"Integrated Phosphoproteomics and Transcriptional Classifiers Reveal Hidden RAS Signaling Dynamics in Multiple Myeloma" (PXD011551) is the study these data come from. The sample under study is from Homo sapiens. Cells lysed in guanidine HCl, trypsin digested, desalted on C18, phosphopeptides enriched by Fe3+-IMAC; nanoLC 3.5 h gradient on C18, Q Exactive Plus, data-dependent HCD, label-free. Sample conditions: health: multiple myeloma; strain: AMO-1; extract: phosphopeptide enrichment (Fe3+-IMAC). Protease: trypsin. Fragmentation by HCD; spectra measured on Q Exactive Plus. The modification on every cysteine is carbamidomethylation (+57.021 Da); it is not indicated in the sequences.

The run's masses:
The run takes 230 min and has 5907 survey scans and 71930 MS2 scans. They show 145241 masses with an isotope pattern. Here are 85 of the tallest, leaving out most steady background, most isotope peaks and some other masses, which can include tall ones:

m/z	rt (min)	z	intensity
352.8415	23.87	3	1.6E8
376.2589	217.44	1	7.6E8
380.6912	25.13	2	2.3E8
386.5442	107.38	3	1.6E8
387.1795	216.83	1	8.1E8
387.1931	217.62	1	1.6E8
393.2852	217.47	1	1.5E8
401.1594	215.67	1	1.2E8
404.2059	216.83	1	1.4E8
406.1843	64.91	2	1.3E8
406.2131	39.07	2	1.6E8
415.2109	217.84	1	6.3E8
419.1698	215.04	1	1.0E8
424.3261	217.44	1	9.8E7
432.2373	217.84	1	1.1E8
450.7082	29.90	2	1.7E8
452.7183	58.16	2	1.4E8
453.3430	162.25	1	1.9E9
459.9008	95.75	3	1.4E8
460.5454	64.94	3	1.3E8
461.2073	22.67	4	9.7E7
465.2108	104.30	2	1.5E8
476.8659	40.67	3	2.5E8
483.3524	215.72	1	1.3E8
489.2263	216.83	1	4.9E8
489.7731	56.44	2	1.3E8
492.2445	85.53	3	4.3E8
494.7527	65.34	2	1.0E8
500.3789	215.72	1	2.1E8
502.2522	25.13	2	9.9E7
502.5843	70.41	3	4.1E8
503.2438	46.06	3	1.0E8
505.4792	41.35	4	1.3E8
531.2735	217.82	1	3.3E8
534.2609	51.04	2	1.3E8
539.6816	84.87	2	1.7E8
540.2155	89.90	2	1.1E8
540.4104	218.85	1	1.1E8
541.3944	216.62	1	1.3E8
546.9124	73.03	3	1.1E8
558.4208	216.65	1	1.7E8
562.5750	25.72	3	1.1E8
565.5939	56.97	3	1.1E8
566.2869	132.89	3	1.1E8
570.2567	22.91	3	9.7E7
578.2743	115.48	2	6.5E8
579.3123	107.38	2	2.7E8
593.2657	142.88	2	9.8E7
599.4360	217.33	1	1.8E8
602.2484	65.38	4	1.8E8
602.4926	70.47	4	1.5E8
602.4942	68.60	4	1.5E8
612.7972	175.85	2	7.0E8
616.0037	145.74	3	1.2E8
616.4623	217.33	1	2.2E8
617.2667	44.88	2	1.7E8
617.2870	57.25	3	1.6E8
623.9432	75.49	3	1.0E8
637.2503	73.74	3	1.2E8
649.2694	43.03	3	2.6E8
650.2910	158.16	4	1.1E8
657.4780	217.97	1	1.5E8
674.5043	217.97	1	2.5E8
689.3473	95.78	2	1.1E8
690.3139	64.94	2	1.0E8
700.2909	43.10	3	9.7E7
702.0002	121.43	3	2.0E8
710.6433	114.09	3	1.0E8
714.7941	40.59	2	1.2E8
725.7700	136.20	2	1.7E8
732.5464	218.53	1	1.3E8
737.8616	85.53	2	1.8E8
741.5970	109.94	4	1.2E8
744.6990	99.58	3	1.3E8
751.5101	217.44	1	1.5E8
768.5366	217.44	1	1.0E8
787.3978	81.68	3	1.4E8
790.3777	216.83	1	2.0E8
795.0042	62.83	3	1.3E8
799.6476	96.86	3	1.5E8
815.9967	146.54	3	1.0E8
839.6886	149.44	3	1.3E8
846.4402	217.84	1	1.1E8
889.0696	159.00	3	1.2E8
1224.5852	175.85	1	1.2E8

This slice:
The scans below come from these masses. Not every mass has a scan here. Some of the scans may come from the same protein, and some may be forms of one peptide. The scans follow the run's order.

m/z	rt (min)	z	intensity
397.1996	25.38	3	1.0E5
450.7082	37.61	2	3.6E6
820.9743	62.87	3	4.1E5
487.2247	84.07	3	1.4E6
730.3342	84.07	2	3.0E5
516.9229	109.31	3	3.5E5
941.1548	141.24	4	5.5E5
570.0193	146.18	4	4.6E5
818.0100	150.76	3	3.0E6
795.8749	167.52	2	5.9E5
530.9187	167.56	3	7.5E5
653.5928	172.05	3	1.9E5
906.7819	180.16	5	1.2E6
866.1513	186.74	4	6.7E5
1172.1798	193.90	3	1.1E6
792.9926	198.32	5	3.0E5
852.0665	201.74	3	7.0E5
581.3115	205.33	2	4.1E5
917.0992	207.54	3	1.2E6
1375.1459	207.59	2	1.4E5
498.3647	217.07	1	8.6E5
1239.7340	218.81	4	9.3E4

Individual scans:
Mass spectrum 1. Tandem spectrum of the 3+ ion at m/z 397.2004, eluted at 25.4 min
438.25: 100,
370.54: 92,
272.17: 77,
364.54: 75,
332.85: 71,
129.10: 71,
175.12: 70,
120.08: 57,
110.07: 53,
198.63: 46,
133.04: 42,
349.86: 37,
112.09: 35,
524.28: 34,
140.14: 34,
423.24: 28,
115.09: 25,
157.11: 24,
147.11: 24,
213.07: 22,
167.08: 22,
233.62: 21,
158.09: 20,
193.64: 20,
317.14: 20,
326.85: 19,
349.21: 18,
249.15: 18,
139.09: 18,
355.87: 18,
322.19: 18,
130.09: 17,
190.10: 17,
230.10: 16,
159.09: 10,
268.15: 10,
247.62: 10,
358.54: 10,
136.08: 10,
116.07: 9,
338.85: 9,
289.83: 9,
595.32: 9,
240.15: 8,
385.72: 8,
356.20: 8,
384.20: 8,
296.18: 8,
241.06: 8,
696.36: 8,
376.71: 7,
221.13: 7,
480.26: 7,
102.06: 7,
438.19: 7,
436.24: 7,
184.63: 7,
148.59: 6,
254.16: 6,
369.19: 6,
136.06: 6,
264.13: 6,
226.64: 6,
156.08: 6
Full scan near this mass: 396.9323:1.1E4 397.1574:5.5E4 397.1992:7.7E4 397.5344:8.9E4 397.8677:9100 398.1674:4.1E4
Best candidate: RRT[+79.9663]TATTFR (fairly high); else RRTT[+79.9663]ATTFR (very low)
Protein: Melanoma-associated antigen B1 (MAGEB1, P43366)
Explained peaks, taking the likeliest candidate: 364.54 is precursor-H3PO4+++, 175.12 is y1, 120.08 is F immonium, 198.63 is b3-H3PO4++, 112.09 is R-NH3 immonium, 524.28 is y4, 423.24 is y3, 157.11 is b2++, 158.09 is y1-NH3, 249.15 is b4-H3PO4++, 322.19 is y2, 247.62 is b3++, 595.32 is y5, 385.72 is b7-H3PO4++, 296.18 is b2-NH3, 696.36 is y6, 148.59 is b2-NH3++

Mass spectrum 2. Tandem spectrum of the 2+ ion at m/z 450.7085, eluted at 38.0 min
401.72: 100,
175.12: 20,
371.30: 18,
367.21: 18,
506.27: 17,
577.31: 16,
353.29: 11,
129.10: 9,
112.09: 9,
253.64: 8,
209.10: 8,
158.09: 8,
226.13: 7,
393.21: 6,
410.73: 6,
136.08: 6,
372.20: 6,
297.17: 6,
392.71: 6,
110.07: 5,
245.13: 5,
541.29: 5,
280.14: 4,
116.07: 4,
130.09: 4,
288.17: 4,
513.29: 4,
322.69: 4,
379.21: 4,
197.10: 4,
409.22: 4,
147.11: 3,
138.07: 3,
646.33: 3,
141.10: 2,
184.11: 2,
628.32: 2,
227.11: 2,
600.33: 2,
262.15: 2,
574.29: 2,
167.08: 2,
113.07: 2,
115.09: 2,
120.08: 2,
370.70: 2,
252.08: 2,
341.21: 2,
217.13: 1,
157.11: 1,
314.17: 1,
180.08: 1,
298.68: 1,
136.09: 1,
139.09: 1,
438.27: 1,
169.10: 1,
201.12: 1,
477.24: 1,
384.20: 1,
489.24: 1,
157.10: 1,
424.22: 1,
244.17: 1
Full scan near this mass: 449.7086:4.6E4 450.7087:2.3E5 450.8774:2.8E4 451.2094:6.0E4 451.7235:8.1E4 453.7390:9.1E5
Best candidate: S[+79.9663]RAPFSR (high)
Protein: Melanoma-associated antigen B1 (MAGEB1, P43366)
Explained peaks: 401.72 is precursor-H3PO4++, 175.12 is y1, 367.21 is y6++, 506.27 is y4, 577.31 is y5, 112.09 is R-NH3 immonium, 253.64 is y4++, 158.09 is y1-NH3, 226.13 is b2-H3PO4, 297.17 is b3-H3PO4, 245.13 is y2-NH3, 541.29 is b5-H3PO4, 409.22 is y3, 141.10 is int. AP-CO, 628.32 is b6-H3PO4, 262.15 is y2, 120.08 is F immonium, 157.11 is y1-H2O, 169.10 is int. AP, 489.24 is y4-NH3

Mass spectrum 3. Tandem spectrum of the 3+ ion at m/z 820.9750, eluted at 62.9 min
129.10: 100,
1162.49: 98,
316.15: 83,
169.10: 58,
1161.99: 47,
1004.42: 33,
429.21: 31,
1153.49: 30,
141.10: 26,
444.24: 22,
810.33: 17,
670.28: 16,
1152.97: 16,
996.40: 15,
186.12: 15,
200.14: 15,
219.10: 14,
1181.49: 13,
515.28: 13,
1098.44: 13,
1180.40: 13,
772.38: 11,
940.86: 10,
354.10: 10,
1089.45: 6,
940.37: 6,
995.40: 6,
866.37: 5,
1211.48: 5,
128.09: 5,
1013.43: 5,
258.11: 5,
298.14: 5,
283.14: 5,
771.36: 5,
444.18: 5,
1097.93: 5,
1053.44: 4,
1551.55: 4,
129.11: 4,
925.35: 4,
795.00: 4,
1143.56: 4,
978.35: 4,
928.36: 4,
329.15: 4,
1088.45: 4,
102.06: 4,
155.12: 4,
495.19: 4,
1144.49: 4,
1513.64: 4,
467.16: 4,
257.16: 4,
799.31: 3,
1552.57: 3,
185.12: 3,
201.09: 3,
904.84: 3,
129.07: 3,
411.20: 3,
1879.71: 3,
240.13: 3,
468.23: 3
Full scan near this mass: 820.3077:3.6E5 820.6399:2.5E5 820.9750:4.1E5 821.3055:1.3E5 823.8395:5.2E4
Best candidate: not identified

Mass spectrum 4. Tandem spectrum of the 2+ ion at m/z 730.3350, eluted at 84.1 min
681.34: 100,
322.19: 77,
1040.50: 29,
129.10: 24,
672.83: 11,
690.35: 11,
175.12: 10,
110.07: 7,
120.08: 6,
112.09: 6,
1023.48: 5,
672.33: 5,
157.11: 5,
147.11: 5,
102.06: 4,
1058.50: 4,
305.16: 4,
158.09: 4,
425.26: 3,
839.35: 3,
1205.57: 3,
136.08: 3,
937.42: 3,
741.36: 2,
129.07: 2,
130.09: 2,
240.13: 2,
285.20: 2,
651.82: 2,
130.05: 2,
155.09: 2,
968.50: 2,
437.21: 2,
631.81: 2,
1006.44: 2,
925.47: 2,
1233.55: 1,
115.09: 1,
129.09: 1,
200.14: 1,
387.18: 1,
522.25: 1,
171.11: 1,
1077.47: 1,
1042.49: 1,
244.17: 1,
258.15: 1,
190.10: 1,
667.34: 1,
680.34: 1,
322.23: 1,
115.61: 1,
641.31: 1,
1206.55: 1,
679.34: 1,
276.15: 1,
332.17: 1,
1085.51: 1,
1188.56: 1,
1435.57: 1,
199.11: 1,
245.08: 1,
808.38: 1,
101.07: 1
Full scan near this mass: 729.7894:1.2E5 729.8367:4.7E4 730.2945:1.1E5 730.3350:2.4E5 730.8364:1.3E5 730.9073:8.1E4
Best candidate: RKAS[+79.9663]EEIEDFR (high)
Protein: Intraflagellar transport protein 43 homolog (IFT43, Q96FT9)
Explained peaks: 681.34 is precursor-H3PO4++, 322.19 is y2, 1040.50 is b9-H3PO4, 175.12 is y1, 120.08 is F immonium, 112.09 is R-NH3 immonium, 157.11 is y1-H2O, 102.06 is E immonium, 305.16 is y2-NH3, 158.09 is y1-NH3, 425.26 is b4-H3PO4, 1205.57 is y10-H3PO4, 937.42 is y7, 285.20 is b2, 437.21 is y3, 1006.44 is y8-H3PO4, 925.47 is b8-H3PO4, 200.14 is int. KA, 679.34 is y5, 245.08 is int. ED, 808.38 is y6

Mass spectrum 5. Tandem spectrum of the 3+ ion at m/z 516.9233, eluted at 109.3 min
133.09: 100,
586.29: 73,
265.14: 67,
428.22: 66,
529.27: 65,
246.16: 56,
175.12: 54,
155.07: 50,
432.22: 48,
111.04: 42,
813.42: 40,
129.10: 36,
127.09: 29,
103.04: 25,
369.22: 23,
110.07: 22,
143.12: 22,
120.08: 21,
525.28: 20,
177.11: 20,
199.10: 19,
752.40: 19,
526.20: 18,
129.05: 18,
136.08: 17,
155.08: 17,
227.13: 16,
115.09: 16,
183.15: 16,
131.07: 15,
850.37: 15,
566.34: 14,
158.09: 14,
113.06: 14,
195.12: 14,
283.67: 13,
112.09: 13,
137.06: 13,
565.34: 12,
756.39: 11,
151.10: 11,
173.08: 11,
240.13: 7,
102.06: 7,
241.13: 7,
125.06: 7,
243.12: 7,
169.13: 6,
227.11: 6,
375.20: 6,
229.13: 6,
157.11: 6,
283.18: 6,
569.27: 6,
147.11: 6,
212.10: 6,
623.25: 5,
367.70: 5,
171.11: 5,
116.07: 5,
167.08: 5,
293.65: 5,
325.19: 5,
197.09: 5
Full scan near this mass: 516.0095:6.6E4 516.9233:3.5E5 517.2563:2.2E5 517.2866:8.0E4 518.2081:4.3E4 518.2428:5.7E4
Best candidate: SRTT[+79.9663]PLGGLGPGEAR (low); else SRT[+79.9663]TPLGGLGPGEAR (very low); else S[+79.9663]RTTPLGGLGPGEAR (very low)
Protein: Fibrosin-1-like protein (FBRSL1, Q9HCM7)
Explained peaks, taking the likeliest candidate: 586.29 is y6, 265.14 is y5++, 428.22 is b4-H3PO4, 529.27 is y5, 246.16 is y2, 175.12 is y1, 432.22 is y4, 813.42 is y9, 127.09 is int. GP-CO, 143.12 is int. LG-CO, 525.28 is b5-H3PO4, 752.40 is b8-H3PO4, 526.20 is b4, 155.08 is int. GP, 158.09 is y1-NH3, 112.09 is R-NH3 immonium, 102.06 is E immonium, 227.11 is b2-NH3, 375.20 is y3, 229.13 is y2-NH3, 157.11 is y1-H2O, 569.27 is y6-NH3, 212.10 is int. GPG, 623.25 is b5, 171.11 is int. LG, 293.65 is y6++

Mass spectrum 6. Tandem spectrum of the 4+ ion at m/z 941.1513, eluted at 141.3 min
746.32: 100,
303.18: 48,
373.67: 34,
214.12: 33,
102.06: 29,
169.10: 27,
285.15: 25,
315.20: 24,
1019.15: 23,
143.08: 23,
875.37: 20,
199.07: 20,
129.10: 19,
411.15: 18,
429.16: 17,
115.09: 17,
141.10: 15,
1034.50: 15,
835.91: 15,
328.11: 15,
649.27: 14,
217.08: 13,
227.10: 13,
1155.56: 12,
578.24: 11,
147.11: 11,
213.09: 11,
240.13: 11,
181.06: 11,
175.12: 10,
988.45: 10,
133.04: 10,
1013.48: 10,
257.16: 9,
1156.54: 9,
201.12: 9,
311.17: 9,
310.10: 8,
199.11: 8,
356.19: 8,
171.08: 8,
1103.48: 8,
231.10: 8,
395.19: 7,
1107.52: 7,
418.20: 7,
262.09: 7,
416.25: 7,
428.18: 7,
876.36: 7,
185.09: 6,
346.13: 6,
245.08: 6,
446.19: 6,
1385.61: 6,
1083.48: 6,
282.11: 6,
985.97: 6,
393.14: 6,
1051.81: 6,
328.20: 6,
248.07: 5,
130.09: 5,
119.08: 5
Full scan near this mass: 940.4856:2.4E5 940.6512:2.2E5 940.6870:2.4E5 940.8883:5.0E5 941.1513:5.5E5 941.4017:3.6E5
Best candidate: ESETCPPAEPS[+79.9663]EN[+0.9840]RRPLEAGSPGQDLEPACDGAR selected as M+1 (low); else ESETCPPAEPSENRRPLEAGS[+79.9663]PGQDLEPACDGAR selected as M+2 (very low); else ESETCPPAEPS[+79.9663]ENRRPLEAGSPGQDLEPACDGAR selected as M+2 (very low)
Protein: Fibrosin-1-like protein (FBRSL1, Q9HCM7)
Explained peaks, taking the likeliest candidate: 746.32 is y7, 303.18 is y3, 373.67 is y7++, 102.06 is a1, 169.10 is int. PA, 875.37 is y8, 199.07 is b2-H2O, 429.16 is b4-H2O, 141.10 is int. PA-CO, 328.11 is b3-H2O, 649.27 is y6, 217.08 is b2, 227.10 is int. EP, 578.24 is y5, 213.09 is int. ET-H2O, 175.12 is y1, 988.45 is y9, 133.04 is C(cam) immonium, 199.11 is int. EP-CO, 1103.48 is y10, 231.10 is int. ET, 395.19 is int. PPAE, 418.20 is y4, 262.09 is int. TC, 185.09 is int. SP, 346.13 is b3, 245.08 is int. EN[+0.9840], 1385.61 is y13

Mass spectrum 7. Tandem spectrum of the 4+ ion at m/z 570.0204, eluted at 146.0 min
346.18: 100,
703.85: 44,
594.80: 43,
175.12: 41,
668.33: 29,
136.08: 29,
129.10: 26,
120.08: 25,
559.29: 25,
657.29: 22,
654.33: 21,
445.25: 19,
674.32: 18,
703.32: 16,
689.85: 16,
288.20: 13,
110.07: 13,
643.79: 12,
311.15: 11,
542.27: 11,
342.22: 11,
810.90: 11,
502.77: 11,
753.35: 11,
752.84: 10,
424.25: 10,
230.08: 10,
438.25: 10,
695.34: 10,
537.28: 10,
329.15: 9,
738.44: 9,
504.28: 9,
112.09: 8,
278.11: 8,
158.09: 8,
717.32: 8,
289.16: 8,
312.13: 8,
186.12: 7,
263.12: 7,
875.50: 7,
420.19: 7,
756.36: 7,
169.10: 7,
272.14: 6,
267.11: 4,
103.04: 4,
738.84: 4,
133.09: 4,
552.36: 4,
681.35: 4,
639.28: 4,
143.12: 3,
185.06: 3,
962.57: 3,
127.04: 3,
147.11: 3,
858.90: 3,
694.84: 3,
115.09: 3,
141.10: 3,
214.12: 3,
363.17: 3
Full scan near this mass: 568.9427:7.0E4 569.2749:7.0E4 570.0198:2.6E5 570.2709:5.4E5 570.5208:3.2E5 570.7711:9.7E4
Best candidate: GKRPLWHES[+79.9663]DFAVDNVGNR (high)
Protein: G patch domain-containing protein 2 (GPATCH2, Q9NW75)
Explained peaks: 346.18 is y3, 703.85 is b12-H3PO4++, 594.80 is b10-H3PO4++, 175.12 is y1, 668.33 is b11-H3PO4++, 120.08 is F immonium, 559.29 is y5, 657.29 is y6-NH3, 445.25 is y4, 674.32 is y6, 110.07 is H immonium, 643.79 is b10++, 542.27 is y5-NH3, 342.22 is b3, 810.90 is b14-H3PO4++, 502.77 is b8++, 753.35 is b12++ iso1, 752.84 is b12++, 230.08 is int. DN, 438.25 is b7++, 537.28 is b9-H3PO4++, 329.15 is y3-NH3, 738.44 is b6, 112.09 is R-NH3 immonium, 158.09 is y1-NH3, 717.32 is b11++, 289.16 is y2, 186.12 is b2, 875.50 is b7, 756.36 is y7-NH3, 169.10 is b2-NH3, 272.14 is y2-NH3, 267.11 is int. HE, 552.36 is b5, 214.12 is int. NV

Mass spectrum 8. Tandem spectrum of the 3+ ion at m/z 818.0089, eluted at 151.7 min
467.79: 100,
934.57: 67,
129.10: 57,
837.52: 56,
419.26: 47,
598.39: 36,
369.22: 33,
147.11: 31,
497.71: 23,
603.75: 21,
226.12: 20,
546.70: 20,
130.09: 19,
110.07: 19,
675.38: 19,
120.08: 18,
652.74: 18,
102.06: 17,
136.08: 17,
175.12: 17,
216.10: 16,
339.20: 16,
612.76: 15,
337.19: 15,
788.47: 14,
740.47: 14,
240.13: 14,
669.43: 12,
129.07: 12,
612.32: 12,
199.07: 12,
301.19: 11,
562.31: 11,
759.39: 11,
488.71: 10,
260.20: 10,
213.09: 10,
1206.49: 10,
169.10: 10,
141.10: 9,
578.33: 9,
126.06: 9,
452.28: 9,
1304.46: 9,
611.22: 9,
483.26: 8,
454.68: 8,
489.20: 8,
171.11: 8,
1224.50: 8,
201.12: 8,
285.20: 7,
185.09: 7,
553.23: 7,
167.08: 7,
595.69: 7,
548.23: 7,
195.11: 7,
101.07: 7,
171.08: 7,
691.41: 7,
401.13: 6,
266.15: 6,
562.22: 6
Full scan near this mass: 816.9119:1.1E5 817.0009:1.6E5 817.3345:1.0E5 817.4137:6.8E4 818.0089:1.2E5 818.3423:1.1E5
Best candidate: unknown

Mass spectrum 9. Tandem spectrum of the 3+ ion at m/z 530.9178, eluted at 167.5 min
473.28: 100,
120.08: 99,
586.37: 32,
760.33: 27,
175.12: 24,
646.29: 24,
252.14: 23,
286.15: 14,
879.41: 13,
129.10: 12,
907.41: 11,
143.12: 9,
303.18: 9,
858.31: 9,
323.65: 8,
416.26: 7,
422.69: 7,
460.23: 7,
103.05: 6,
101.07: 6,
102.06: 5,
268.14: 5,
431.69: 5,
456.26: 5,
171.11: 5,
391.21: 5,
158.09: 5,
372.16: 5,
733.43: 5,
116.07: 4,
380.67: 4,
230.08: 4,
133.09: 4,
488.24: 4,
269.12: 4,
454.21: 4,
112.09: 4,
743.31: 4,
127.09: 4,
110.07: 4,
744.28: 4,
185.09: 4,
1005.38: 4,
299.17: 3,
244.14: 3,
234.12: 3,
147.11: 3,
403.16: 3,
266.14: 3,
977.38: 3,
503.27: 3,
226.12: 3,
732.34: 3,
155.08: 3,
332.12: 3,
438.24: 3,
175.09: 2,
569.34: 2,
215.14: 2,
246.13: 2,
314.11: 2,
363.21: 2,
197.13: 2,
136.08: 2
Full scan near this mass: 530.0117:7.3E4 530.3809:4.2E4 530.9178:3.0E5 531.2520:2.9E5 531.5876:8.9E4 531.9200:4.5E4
Best candidate: RSFS[+79.9663]ADNFIGIQR (high)
Protein: Cyclin-Y-like protein 1 (CCNYL1, Q8N7R7)
Explained peaks: 473.28 is y4, 120.08 is F immonium, 586.37 is y5, 760.33 is b7-H3PO4, 175.12 is y1, 646.29 is b6-H3PO4, 286.15 is y2-NH3, 907.41 is b8-H3PO4, 143.12 is int. IG-CO, 303.18 is y2, 858.31 is b7, 323.65 is b6-H3PO4++, 416.26 is y3, 460.23 is b4-H3PO4, 101.07 is Q immonium, 456.26 is y4-NH3, 171.11 is int. IG, 391.21 is b3, 158.09 is y1-NH3, 733.43 is y6, 380.67 is b7-H3PO4++, 230.08 is int. DN, 454.21 is b8-H3PO4++, 112.09 is R-NH3 immonium, 744.28 is b6, 1005.38 is b8, 299.17 is int. GIQ, 244.14 is b2, 266.14 is b5-H3PO4++, 569.34 is y5-NH3, 363.21 is a3

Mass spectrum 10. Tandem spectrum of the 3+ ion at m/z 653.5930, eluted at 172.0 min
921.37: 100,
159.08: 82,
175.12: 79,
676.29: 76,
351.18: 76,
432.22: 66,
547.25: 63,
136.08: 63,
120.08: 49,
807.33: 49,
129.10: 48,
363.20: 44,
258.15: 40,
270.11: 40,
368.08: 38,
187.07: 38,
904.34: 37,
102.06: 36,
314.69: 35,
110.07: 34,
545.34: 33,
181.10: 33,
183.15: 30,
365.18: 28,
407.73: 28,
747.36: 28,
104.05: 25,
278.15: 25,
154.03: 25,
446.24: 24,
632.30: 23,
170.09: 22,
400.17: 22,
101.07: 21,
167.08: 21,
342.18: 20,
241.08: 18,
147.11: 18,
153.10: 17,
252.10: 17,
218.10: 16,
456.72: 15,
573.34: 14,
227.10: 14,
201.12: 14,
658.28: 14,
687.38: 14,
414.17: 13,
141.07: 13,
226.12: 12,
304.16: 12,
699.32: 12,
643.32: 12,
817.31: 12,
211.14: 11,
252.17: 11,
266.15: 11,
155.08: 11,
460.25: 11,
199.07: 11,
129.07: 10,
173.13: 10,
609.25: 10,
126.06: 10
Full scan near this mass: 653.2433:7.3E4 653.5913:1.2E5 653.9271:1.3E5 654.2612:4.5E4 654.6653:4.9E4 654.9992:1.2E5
Best candidate: DAT[+79.9663]PPVS[+79.9663]PINMEDQER (high)
Protein: Transcription factor JunB (JUNB, P17275)
Explained peaks: 921.37 is y7, 159.08 is a2, 175.12 is y1, 676.29 is y5, 432.22 is y3, 547.25 is y4, 807.33 is y6, 270.11 is b3-H3PO4, 368.08 is b3, 187.07 is b2, 904.34 is y7-NH3, 102.06 is E immonium, 183.15 is int. PI-CO, 747.36 is y13-H3PO4++, 104.05 is M immonium, 101.07 is Q immonium, 658.28 is y5-H2O, 304.16 is y2, 211.14 is int. PI

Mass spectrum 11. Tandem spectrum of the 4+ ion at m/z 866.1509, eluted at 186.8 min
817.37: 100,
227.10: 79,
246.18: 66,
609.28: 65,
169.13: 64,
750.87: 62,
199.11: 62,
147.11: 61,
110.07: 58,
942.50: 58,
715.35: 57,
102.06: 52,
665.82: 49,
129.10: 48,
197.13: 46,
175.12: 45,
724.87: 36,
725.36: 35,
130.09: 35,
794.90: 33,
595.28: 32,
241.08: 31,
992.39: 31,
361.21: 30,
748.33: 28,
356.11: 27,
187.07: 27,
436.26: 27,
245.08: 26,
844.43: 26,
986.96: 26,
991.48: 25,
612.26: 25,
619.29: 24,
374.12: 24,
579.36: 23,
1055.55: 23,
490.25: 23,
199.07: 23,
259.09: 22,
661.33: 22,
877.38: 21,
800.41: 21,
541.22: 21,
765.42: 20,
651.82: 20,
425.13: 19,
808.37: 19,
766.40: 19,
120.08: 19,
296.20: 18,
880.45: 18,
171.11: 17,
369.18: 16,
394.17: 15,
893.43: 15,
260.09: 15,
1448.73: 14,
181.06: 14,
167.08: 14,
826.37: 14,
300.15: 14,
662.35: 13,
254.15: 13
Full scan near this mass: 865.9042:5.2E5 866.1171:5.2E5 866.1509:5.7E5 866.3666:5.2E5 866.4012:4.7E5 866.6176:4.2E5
Best candidate: EGLSGDALSS[+79.9663]PSAPEPVVGT[+79.9663]PDDKLDADYIKR selected as M+2 (low); else EGLSGDALS[+79.9663]SPSAPEPVVGT[+79.9663]PDDKLDADYIKR selected as M+2 (very low); else EGLSGDALSSPS[+79.9663]APEPVVGT[+79.9663]PDDKLDADYIKR selected as M+2 (very low); else EGLS[+79.9663]GDALSSPSAPEPVVGT[+79.9663]PDDKLDADYIKR selected as M+2 (very low)
Protein: SEC14-like protein 1 (SEC14L1, Q92503)
Explained peaks, taking the likeliest candidate: 942.50 is y17-H3PO4++, 102.06 is a1, 175.12 is y1, 724.87 is y12++, 794.90 is y14-H3PO4++, 187.07 is b2, 844.43 is y15-H3PO4++, 991.48 is y17++, 612.26 is b7-H2O, 579.36 is y4, 1055.55 is y19-H3PO4++, 661.33 is y17+++, 541.22 is b6-H2O, 765.42 is y6, 296.20 is int. PVV, 880.45 is y7, 369.18 is b4-H2O, 893.43 is y15++, 260.09 is int. SGD, 1448.73 is y12, 300.15 is b3

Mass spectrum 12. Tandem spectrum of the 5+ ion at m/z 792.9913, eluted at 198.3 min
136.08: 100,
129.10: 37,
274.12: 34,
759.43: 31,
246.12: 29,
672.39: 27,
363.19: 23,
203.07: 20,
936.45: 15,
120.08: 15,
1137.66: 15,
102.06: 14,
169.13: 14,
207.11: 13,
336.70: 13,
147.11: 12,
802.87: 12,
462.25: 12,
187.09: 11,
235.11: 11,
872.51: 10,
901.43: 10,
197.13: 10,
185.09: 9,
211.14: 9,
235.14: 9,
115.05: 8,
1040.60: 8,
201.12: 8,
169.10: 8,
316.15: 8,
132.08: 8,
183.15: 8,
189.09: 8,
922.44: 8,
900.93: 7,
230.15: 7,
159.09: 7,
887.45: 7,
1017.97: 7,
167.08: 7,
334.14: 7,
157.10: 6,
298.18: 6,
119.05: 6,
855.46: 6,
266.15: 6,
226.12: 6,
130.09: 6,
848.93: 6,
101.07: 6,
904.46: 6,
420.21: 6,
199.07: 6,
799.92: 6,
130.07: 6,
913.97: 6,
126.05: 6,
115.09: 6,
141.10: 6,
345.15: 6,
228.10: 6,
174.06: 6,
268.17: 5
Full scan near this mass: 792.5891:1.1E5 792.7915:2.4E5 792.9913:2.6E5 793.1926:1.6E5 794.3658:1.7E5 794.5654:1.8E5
Best candidate: SWASLFHDSKPSSSSPVAYVETKYS[+79.9663]PPAISPLVSEK selected as M+2 (low); else SWASLFHDSKPSSSSPVAYVETKY[+79.9663]SPPAISPLVSEK selected as M+2 (very low); else SWASLFHDSKPSSSSPVAYVET[+79.9663]KYSPPAISPLVSEK selected as M+2 (very low)
Protein: Ubiquitin carboxyl-terminal hydrolase 10 (USP10, Q14694)
Explained peaks, taking the likeliest candidate: 136.08 is Y immonium, 129.10 is y1-H2O, 274.12 is b2, 759.43 is y7, 246.12 is a2, 672.39 is y6, 363.19 is y3, 203.07 is int. DS, 936.45 is b18++, 120.08 is F immonium, 1137.66 is y11, 102.06 is E immonium, 169.13 is int. PV-CO, 207.11 is int. AY-CO, 336.70 is y6++, 147.11 is y1, 802.87 is b15++, 462.25 is y4, 235.11 is int. AY, 872.51 is y8, 901.43 is b17++ iso1, 197.13 is int. PV, 185.09 is int. PS, 211.14 is int. PL, 1040.60 is y10, 201.12 is int. SL, 169.10 is int. PA, 316.15 is int. VSE, 183.15 is int. PL-CO, 900.93 is b17++, 230.15 is int. TK, 159.09 is W immonium, 1017.97 is b19++, 167.08 is int. PS-H2O, 157.10 is int. PS-CO, 298.18 is int. ISP, 266.15 is int. PPA, 130.09 is y1-NH3, 848.93 is y15++, 904.46 is y16-H2O++, 141.10 is int. PA-CO, 345.15 is b3, 268.17 is int. PVA

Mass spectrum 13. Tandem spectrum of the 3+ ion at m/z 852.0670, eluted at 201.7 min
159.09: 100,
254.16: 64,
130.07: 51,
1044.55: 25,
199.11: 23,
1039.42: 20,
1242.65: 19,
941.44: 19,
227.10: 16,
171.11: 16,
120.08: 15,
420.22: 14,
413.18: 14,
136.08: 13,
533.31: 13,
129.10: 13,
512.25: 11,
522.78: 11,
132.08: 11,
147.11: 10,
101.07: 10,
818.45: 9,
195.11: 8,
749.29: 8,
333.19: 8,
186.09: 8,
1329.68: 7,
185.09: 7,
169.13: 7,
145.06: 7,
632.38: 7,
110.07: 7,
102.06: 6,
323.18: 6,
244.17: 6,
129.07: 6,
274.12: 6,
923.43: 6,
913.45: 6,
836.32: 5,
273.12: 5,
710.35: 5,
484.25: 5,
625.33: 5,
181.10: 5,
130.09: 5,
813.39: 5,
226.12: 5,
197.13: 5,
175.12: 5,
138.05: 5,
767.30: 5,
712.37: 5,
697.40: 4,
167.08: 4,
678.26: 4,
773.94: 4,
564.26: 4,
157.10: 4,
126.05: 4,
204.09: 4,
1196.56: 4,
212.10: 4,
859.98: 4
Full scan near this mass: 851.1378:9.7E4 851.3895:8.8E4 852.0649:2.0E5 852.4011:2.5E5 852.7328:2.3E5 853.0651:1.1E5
Best candidate: RPS[+79.9663]TSSASGQWSPTPEWVLSWK (low); else RPSTS[+79.9663]SASGQWSPTPEWVLSWK (very low); else RPST[+79.9663]SSASGQWSPTPEWVLSWK (very low); else RPSTSS[+79.9663]ASGQWSPTPEWVLSWK (very low)
Protein: Protein HID1 (HID1, Q8IV36)
Explained peaks, taking the likeliest candidate: 159.09 is W immonium, 254.16 is b2, 1044.55 is y8, 199.11 is int. PT, 1039.42 is b10, 1242.65 is y10, 941.44 is b10-H3PO4, 227.10 is int. PE, 171.11 is int. PT-CO, 420.22 is y3, 413.18 is int. PEW, 533.31 is y4, 129.10 is y1-H2O, 512.25 is int. PEWV, 522.78 is y8++, 147.11 is y1, 101.07 is Q immonium, 818.45 is y6, 749.29 is b7-H2O, 333.19 is y2, 186.09 is int. GQ, 1329.68 is y11, 185.09 is int. SP, 145.06 is int. SG, 632.38 is y5, 102.06 is E immonium, 323.18 is b3-H3PO4, 274.12 is int. WS, 836.32 is b8-H2O, 273.12 is int. SGQ, 710.35 is int. PTPEWV, 625.33 is int. PEWVL, 181.10 is int. PT-H2O, 130.09 is y1-NH3, 813.39 is b9-H3PO4, 712.37 is int. PEWVLS, 167.08 is int. SP-H2O, 678.26 is b6-H2O, 157.10 is int. SP-CO

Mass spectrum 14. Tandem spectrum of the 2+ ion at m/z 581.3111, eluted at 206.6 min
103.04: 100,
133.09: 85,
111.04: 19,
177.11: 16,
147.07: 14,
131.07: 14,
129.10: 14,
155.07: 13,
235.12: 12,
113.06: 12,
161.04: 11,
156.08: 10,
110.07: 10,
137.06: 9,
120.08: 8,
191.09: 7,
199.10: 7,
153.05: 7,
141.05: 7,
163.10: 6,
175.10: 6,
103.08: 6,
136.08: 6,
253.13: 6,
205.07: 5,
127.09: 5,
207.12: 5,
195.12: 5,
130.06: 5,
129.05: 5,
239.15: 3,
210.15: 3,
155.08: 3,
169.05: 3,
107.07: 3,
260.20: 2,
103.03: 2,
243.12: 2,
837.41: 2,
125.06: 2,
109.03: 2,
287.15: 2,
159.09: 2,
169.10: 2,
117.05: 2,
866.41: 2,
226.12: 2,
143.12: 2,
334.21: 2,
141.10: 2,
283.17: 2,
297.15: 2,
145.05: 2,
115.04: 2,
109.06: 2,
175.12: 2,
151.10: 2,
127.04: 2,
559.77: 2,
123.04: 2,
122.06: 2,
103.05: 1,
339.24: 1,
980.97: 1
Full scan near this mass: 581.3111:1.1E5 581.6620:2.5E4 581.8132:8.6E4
Best candidate: no reliable match

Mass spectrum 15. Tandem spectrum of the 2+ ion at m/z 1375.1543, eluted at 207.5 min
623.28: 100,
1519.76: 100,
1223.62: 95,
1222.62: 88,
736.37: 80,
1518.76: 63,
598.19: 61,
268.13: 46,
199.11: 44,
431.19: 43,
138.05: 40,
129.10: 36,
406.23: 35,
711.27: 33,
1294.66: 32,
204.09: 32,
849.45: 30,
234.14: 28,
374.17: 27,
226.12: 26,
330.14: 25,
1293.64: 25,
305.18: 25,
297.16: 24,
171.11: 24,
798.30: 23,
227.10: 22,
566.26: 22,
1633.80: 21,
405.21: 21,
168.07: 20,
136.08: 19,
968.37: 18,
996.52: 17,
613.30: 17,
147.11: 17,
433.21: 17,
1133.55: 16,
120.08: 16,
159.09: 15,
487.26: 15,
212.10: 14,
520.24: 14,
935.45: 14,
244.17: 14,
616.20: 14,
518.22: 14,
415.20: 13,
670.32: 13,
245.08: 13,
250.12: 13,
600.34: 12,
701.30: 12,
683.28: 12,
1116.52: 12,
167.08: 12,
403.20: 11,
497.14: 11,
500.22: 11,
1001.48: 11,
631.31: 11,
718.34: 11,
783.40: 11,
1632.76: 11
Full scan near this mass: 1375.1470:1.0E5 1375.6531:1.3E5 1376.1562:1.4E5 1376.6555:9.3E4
Best candidate: TPS[+79.9663]YSISSTLNPQAPEFILGCTASK (medium); else TPSYS[+79.9663]ISSTLNPQAPEFILGCTASK (very low); else T[+79.9663]PSYSISSTLNPQAPEFILGCTASK (very low)
Protein: Ubiquitin carboxyl-terminal hydrolase 10 (USP10, Q14694)
Explained peaks, taking the likeliest candidate: 623.28 is y6, 1519.76 is y14 iso1, 1223.62 is y11 iso1, 1222.62 is y11, 736.37 is y7, 1518.76 is y14, 598.19 is b5-H2O, 268.13 is b3-H3PO4, 199.11 is b2, 431.19 is b4-H3PO4, 129.10 is y1-H2O, 406.23 is y4, 711.27 is b6-H2O, 849.45 is y8, 234.14 is y2, 374.17 is int. PEF, 226.12 is int. PQ, 1293.64 is y12, 305.18 is y3, 297.16 is int. PQA, 171.11 is a2, 798.30 is b7-H2O, 227.10 is int. PE, 566.26 is y5, 136.08 is Y immonium, 996.52 is y9, 147.11 is y1, 1133.55 is b11-H3PO4, 120.08 is F immonium, 487.26 is int. PEFI, 212.10 is int. NP, 616.20 is b5, 518.22 is b5-H3PO4, 670.32 is int. PQAPEF, 600.34 is int. PEFIL, 631.31 is b6-H3PO4, 718.34 is b7-H3PO4

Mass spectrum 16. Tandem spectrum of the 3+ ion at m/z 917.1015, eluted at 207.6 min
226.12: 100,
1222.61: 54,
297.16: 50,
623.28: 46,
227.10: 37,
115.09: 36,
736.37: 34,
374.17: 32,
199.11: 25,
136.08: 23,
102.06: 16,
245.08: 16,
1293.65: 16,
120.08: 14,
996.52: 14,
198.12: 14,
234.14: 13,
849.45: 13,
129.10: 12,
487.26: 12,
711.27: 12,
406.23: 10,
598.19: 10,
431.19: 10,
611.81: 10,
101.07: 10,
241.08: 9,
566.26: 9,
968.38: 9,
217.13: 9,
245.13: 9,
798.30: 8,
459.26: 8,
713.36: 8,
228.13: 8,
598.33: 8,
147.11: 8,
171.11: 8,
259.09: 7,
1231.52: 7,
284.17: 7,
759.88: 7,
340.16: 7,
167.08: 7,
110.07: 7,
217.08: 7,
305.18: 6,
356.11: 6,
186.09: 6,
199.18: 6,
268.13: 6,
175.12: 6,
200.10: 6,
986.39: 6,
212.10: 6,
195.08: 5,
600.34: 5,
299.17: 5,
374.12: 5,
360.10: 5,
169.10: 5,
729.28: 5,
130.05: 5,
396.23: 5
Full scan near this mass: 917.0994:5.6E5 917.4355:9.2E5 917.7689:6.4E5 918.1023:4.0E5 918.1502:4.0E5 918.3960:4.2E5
Best candidate: TPSY[+79.9663]SISSTLNPQAPEFILGCTASK (low); else TPS[+79.9663]YSISSTLNPQAPEFILGCTASK (low); else TPSYS[+79.9663]ISSTLNPQAPEFILGCTASK (very low)
Protein: Ubiquitin carboxyl-terminal hydrolase 10 (USP10, Q14694)
Explained peaks, taking the likeliest candidate: 226.12 is int. PQ, 1222.61 is y11, 297.16 is int. PQA, 623.28 is y6, 227.10 is int. PE, 736.37 is y7, 374.17 is int. PEF, 199.11 is b2, 136.08 is Y immonium, 102.06 is E immonium, 1293.65 is y12, 120.08 is F immonium, 996.52 is y9, 198.12 is int. PQ-CO, 234.14 is y2, 849.45 is y8, 129.10 is y1-H2O, 487.26 is int. PEFI, 711.27 is b6-H2O, 406.23 is y4, 598.19 is b5-H2O, 611.81 is y11++, 101.07 is Q immonium, 566.26 is y5, 798.30 is b7-H2O, 228.13 is int. LN, 147.11 is y1, 171.11 is a2, 1231.52 is b11, 759.88 is y14++, 340.16 is int. NPQ, 305.18 is y3, 268.13 is b3-H2O, 200.10 is int. QA, 986.39 is b9-H2O, 212.10 is int. NP, 600.34 is int. PEFIL, 169.10 is int. AP

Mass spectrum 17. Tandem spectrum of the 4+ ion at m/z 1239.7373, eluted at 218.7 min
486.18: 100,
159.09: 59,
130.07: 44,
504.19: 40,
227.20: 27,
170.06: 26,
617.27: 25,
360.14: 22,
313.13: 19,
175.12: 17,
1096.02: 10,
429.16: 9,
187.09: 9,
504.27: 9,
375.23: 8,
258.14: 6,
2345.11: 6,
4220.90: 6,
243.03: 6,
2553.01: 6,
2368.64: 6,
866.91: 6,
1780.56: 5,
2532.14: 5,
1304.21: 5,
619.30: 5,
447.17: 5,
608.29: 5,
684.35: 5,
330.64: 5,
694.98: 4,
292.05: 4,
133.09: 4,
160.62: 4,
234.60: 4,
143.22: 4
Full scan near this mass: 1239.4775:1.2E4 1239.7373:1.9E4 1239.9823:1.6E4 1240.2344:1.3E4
Best candidate: unknown

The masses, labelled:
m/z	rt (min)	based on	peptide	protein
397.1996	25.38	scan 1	RRT[+79.9663]TATTFR (site uncertain)	MAGEB1
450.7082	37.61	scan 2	S[+79.9663]RAPFSR	MAGEB1
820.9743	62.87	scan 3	unknown	-
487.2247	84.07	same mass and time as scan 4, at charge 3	RKAS[+79.9663]EEIEDFR	IFT43
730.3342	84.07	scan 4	RKAS[+79.9663]EEIEDFR	IFT43
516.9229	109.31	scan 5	SRTT[+79.9663]PLGGLGPGEAR (site uncertain)	FBRSL1
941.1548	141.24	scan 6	ESETCPPAEPS[+79.9663]EN[+0.9840]RRPLEAGSPGQDLEPACDGAR selected as M+1 (modification uncertain)	FBRSL1
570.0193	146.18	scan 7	GKRPLWHES[+79.9663]DFAVDNVGNR	GPATCH2
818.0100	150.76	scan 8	unknown	-
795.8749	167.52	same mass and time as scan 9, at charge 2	RSFS[+79.9663]ADNFIGIQR	CCNYL1
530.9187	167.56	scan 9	RSFS[+79.9663]ADNFIGIQR	CCNYL1
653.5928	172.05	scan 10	DAT[+79.9663]PPVS[+79.9663]PINMEDQER	JUNB
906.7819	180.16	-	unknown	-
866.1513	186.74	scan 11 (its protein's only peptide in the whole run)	EGLSGDALSS[+79.9663]PSAPEPVVGT[+79.9663]PDDKLDADYIKR selected as M+2 (site uncertain)	SEC14L1 (rests on one peptide)
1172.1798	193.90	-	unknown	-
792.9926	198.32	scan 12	SWASLFHDSKPSSSSPVAYVETKYS[+79.9663]PPAISPLVSEK selected as M+2 (site uncertain)	USP10
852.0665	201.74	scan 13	RPS[+79.9663]TSSASGQWSPTPEWVLSWK (site uncertain)	HID1
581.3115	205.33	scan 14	unknown	-
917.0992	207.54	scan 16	TPSY[+79.9663]SISSTLNPQAPEFILGCTASK (site uncertain)	USP10
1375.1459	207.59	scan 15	TPS[+79.9663]YSISSTLNPQAPEFILGCTASK (site uncertain)	USP10
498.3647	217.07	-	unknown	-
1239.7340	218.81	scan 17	unknown	-

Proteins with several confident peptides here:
- Scans 1 and 2: 2 peptides of Melanoma-associated antigen B1 (MAGEB1, P43366). These scans cover residues 325-333 and 336-342 of its 347 residues.
- Scans 5 and 6: 2 peptides of Fibrosin-1-like protein (FBRSL1, Q9HCM7). These scans cover residues 121-154 and 1017-1031 of its 1045 residues.
- Scans 12, 15 and 16: 2 peptides of Ubiquitin carboxyl-terminal hydrolase 10 (USP10, Q14694). These scans cover residues 74-98 and 341-376 of its 798 residues.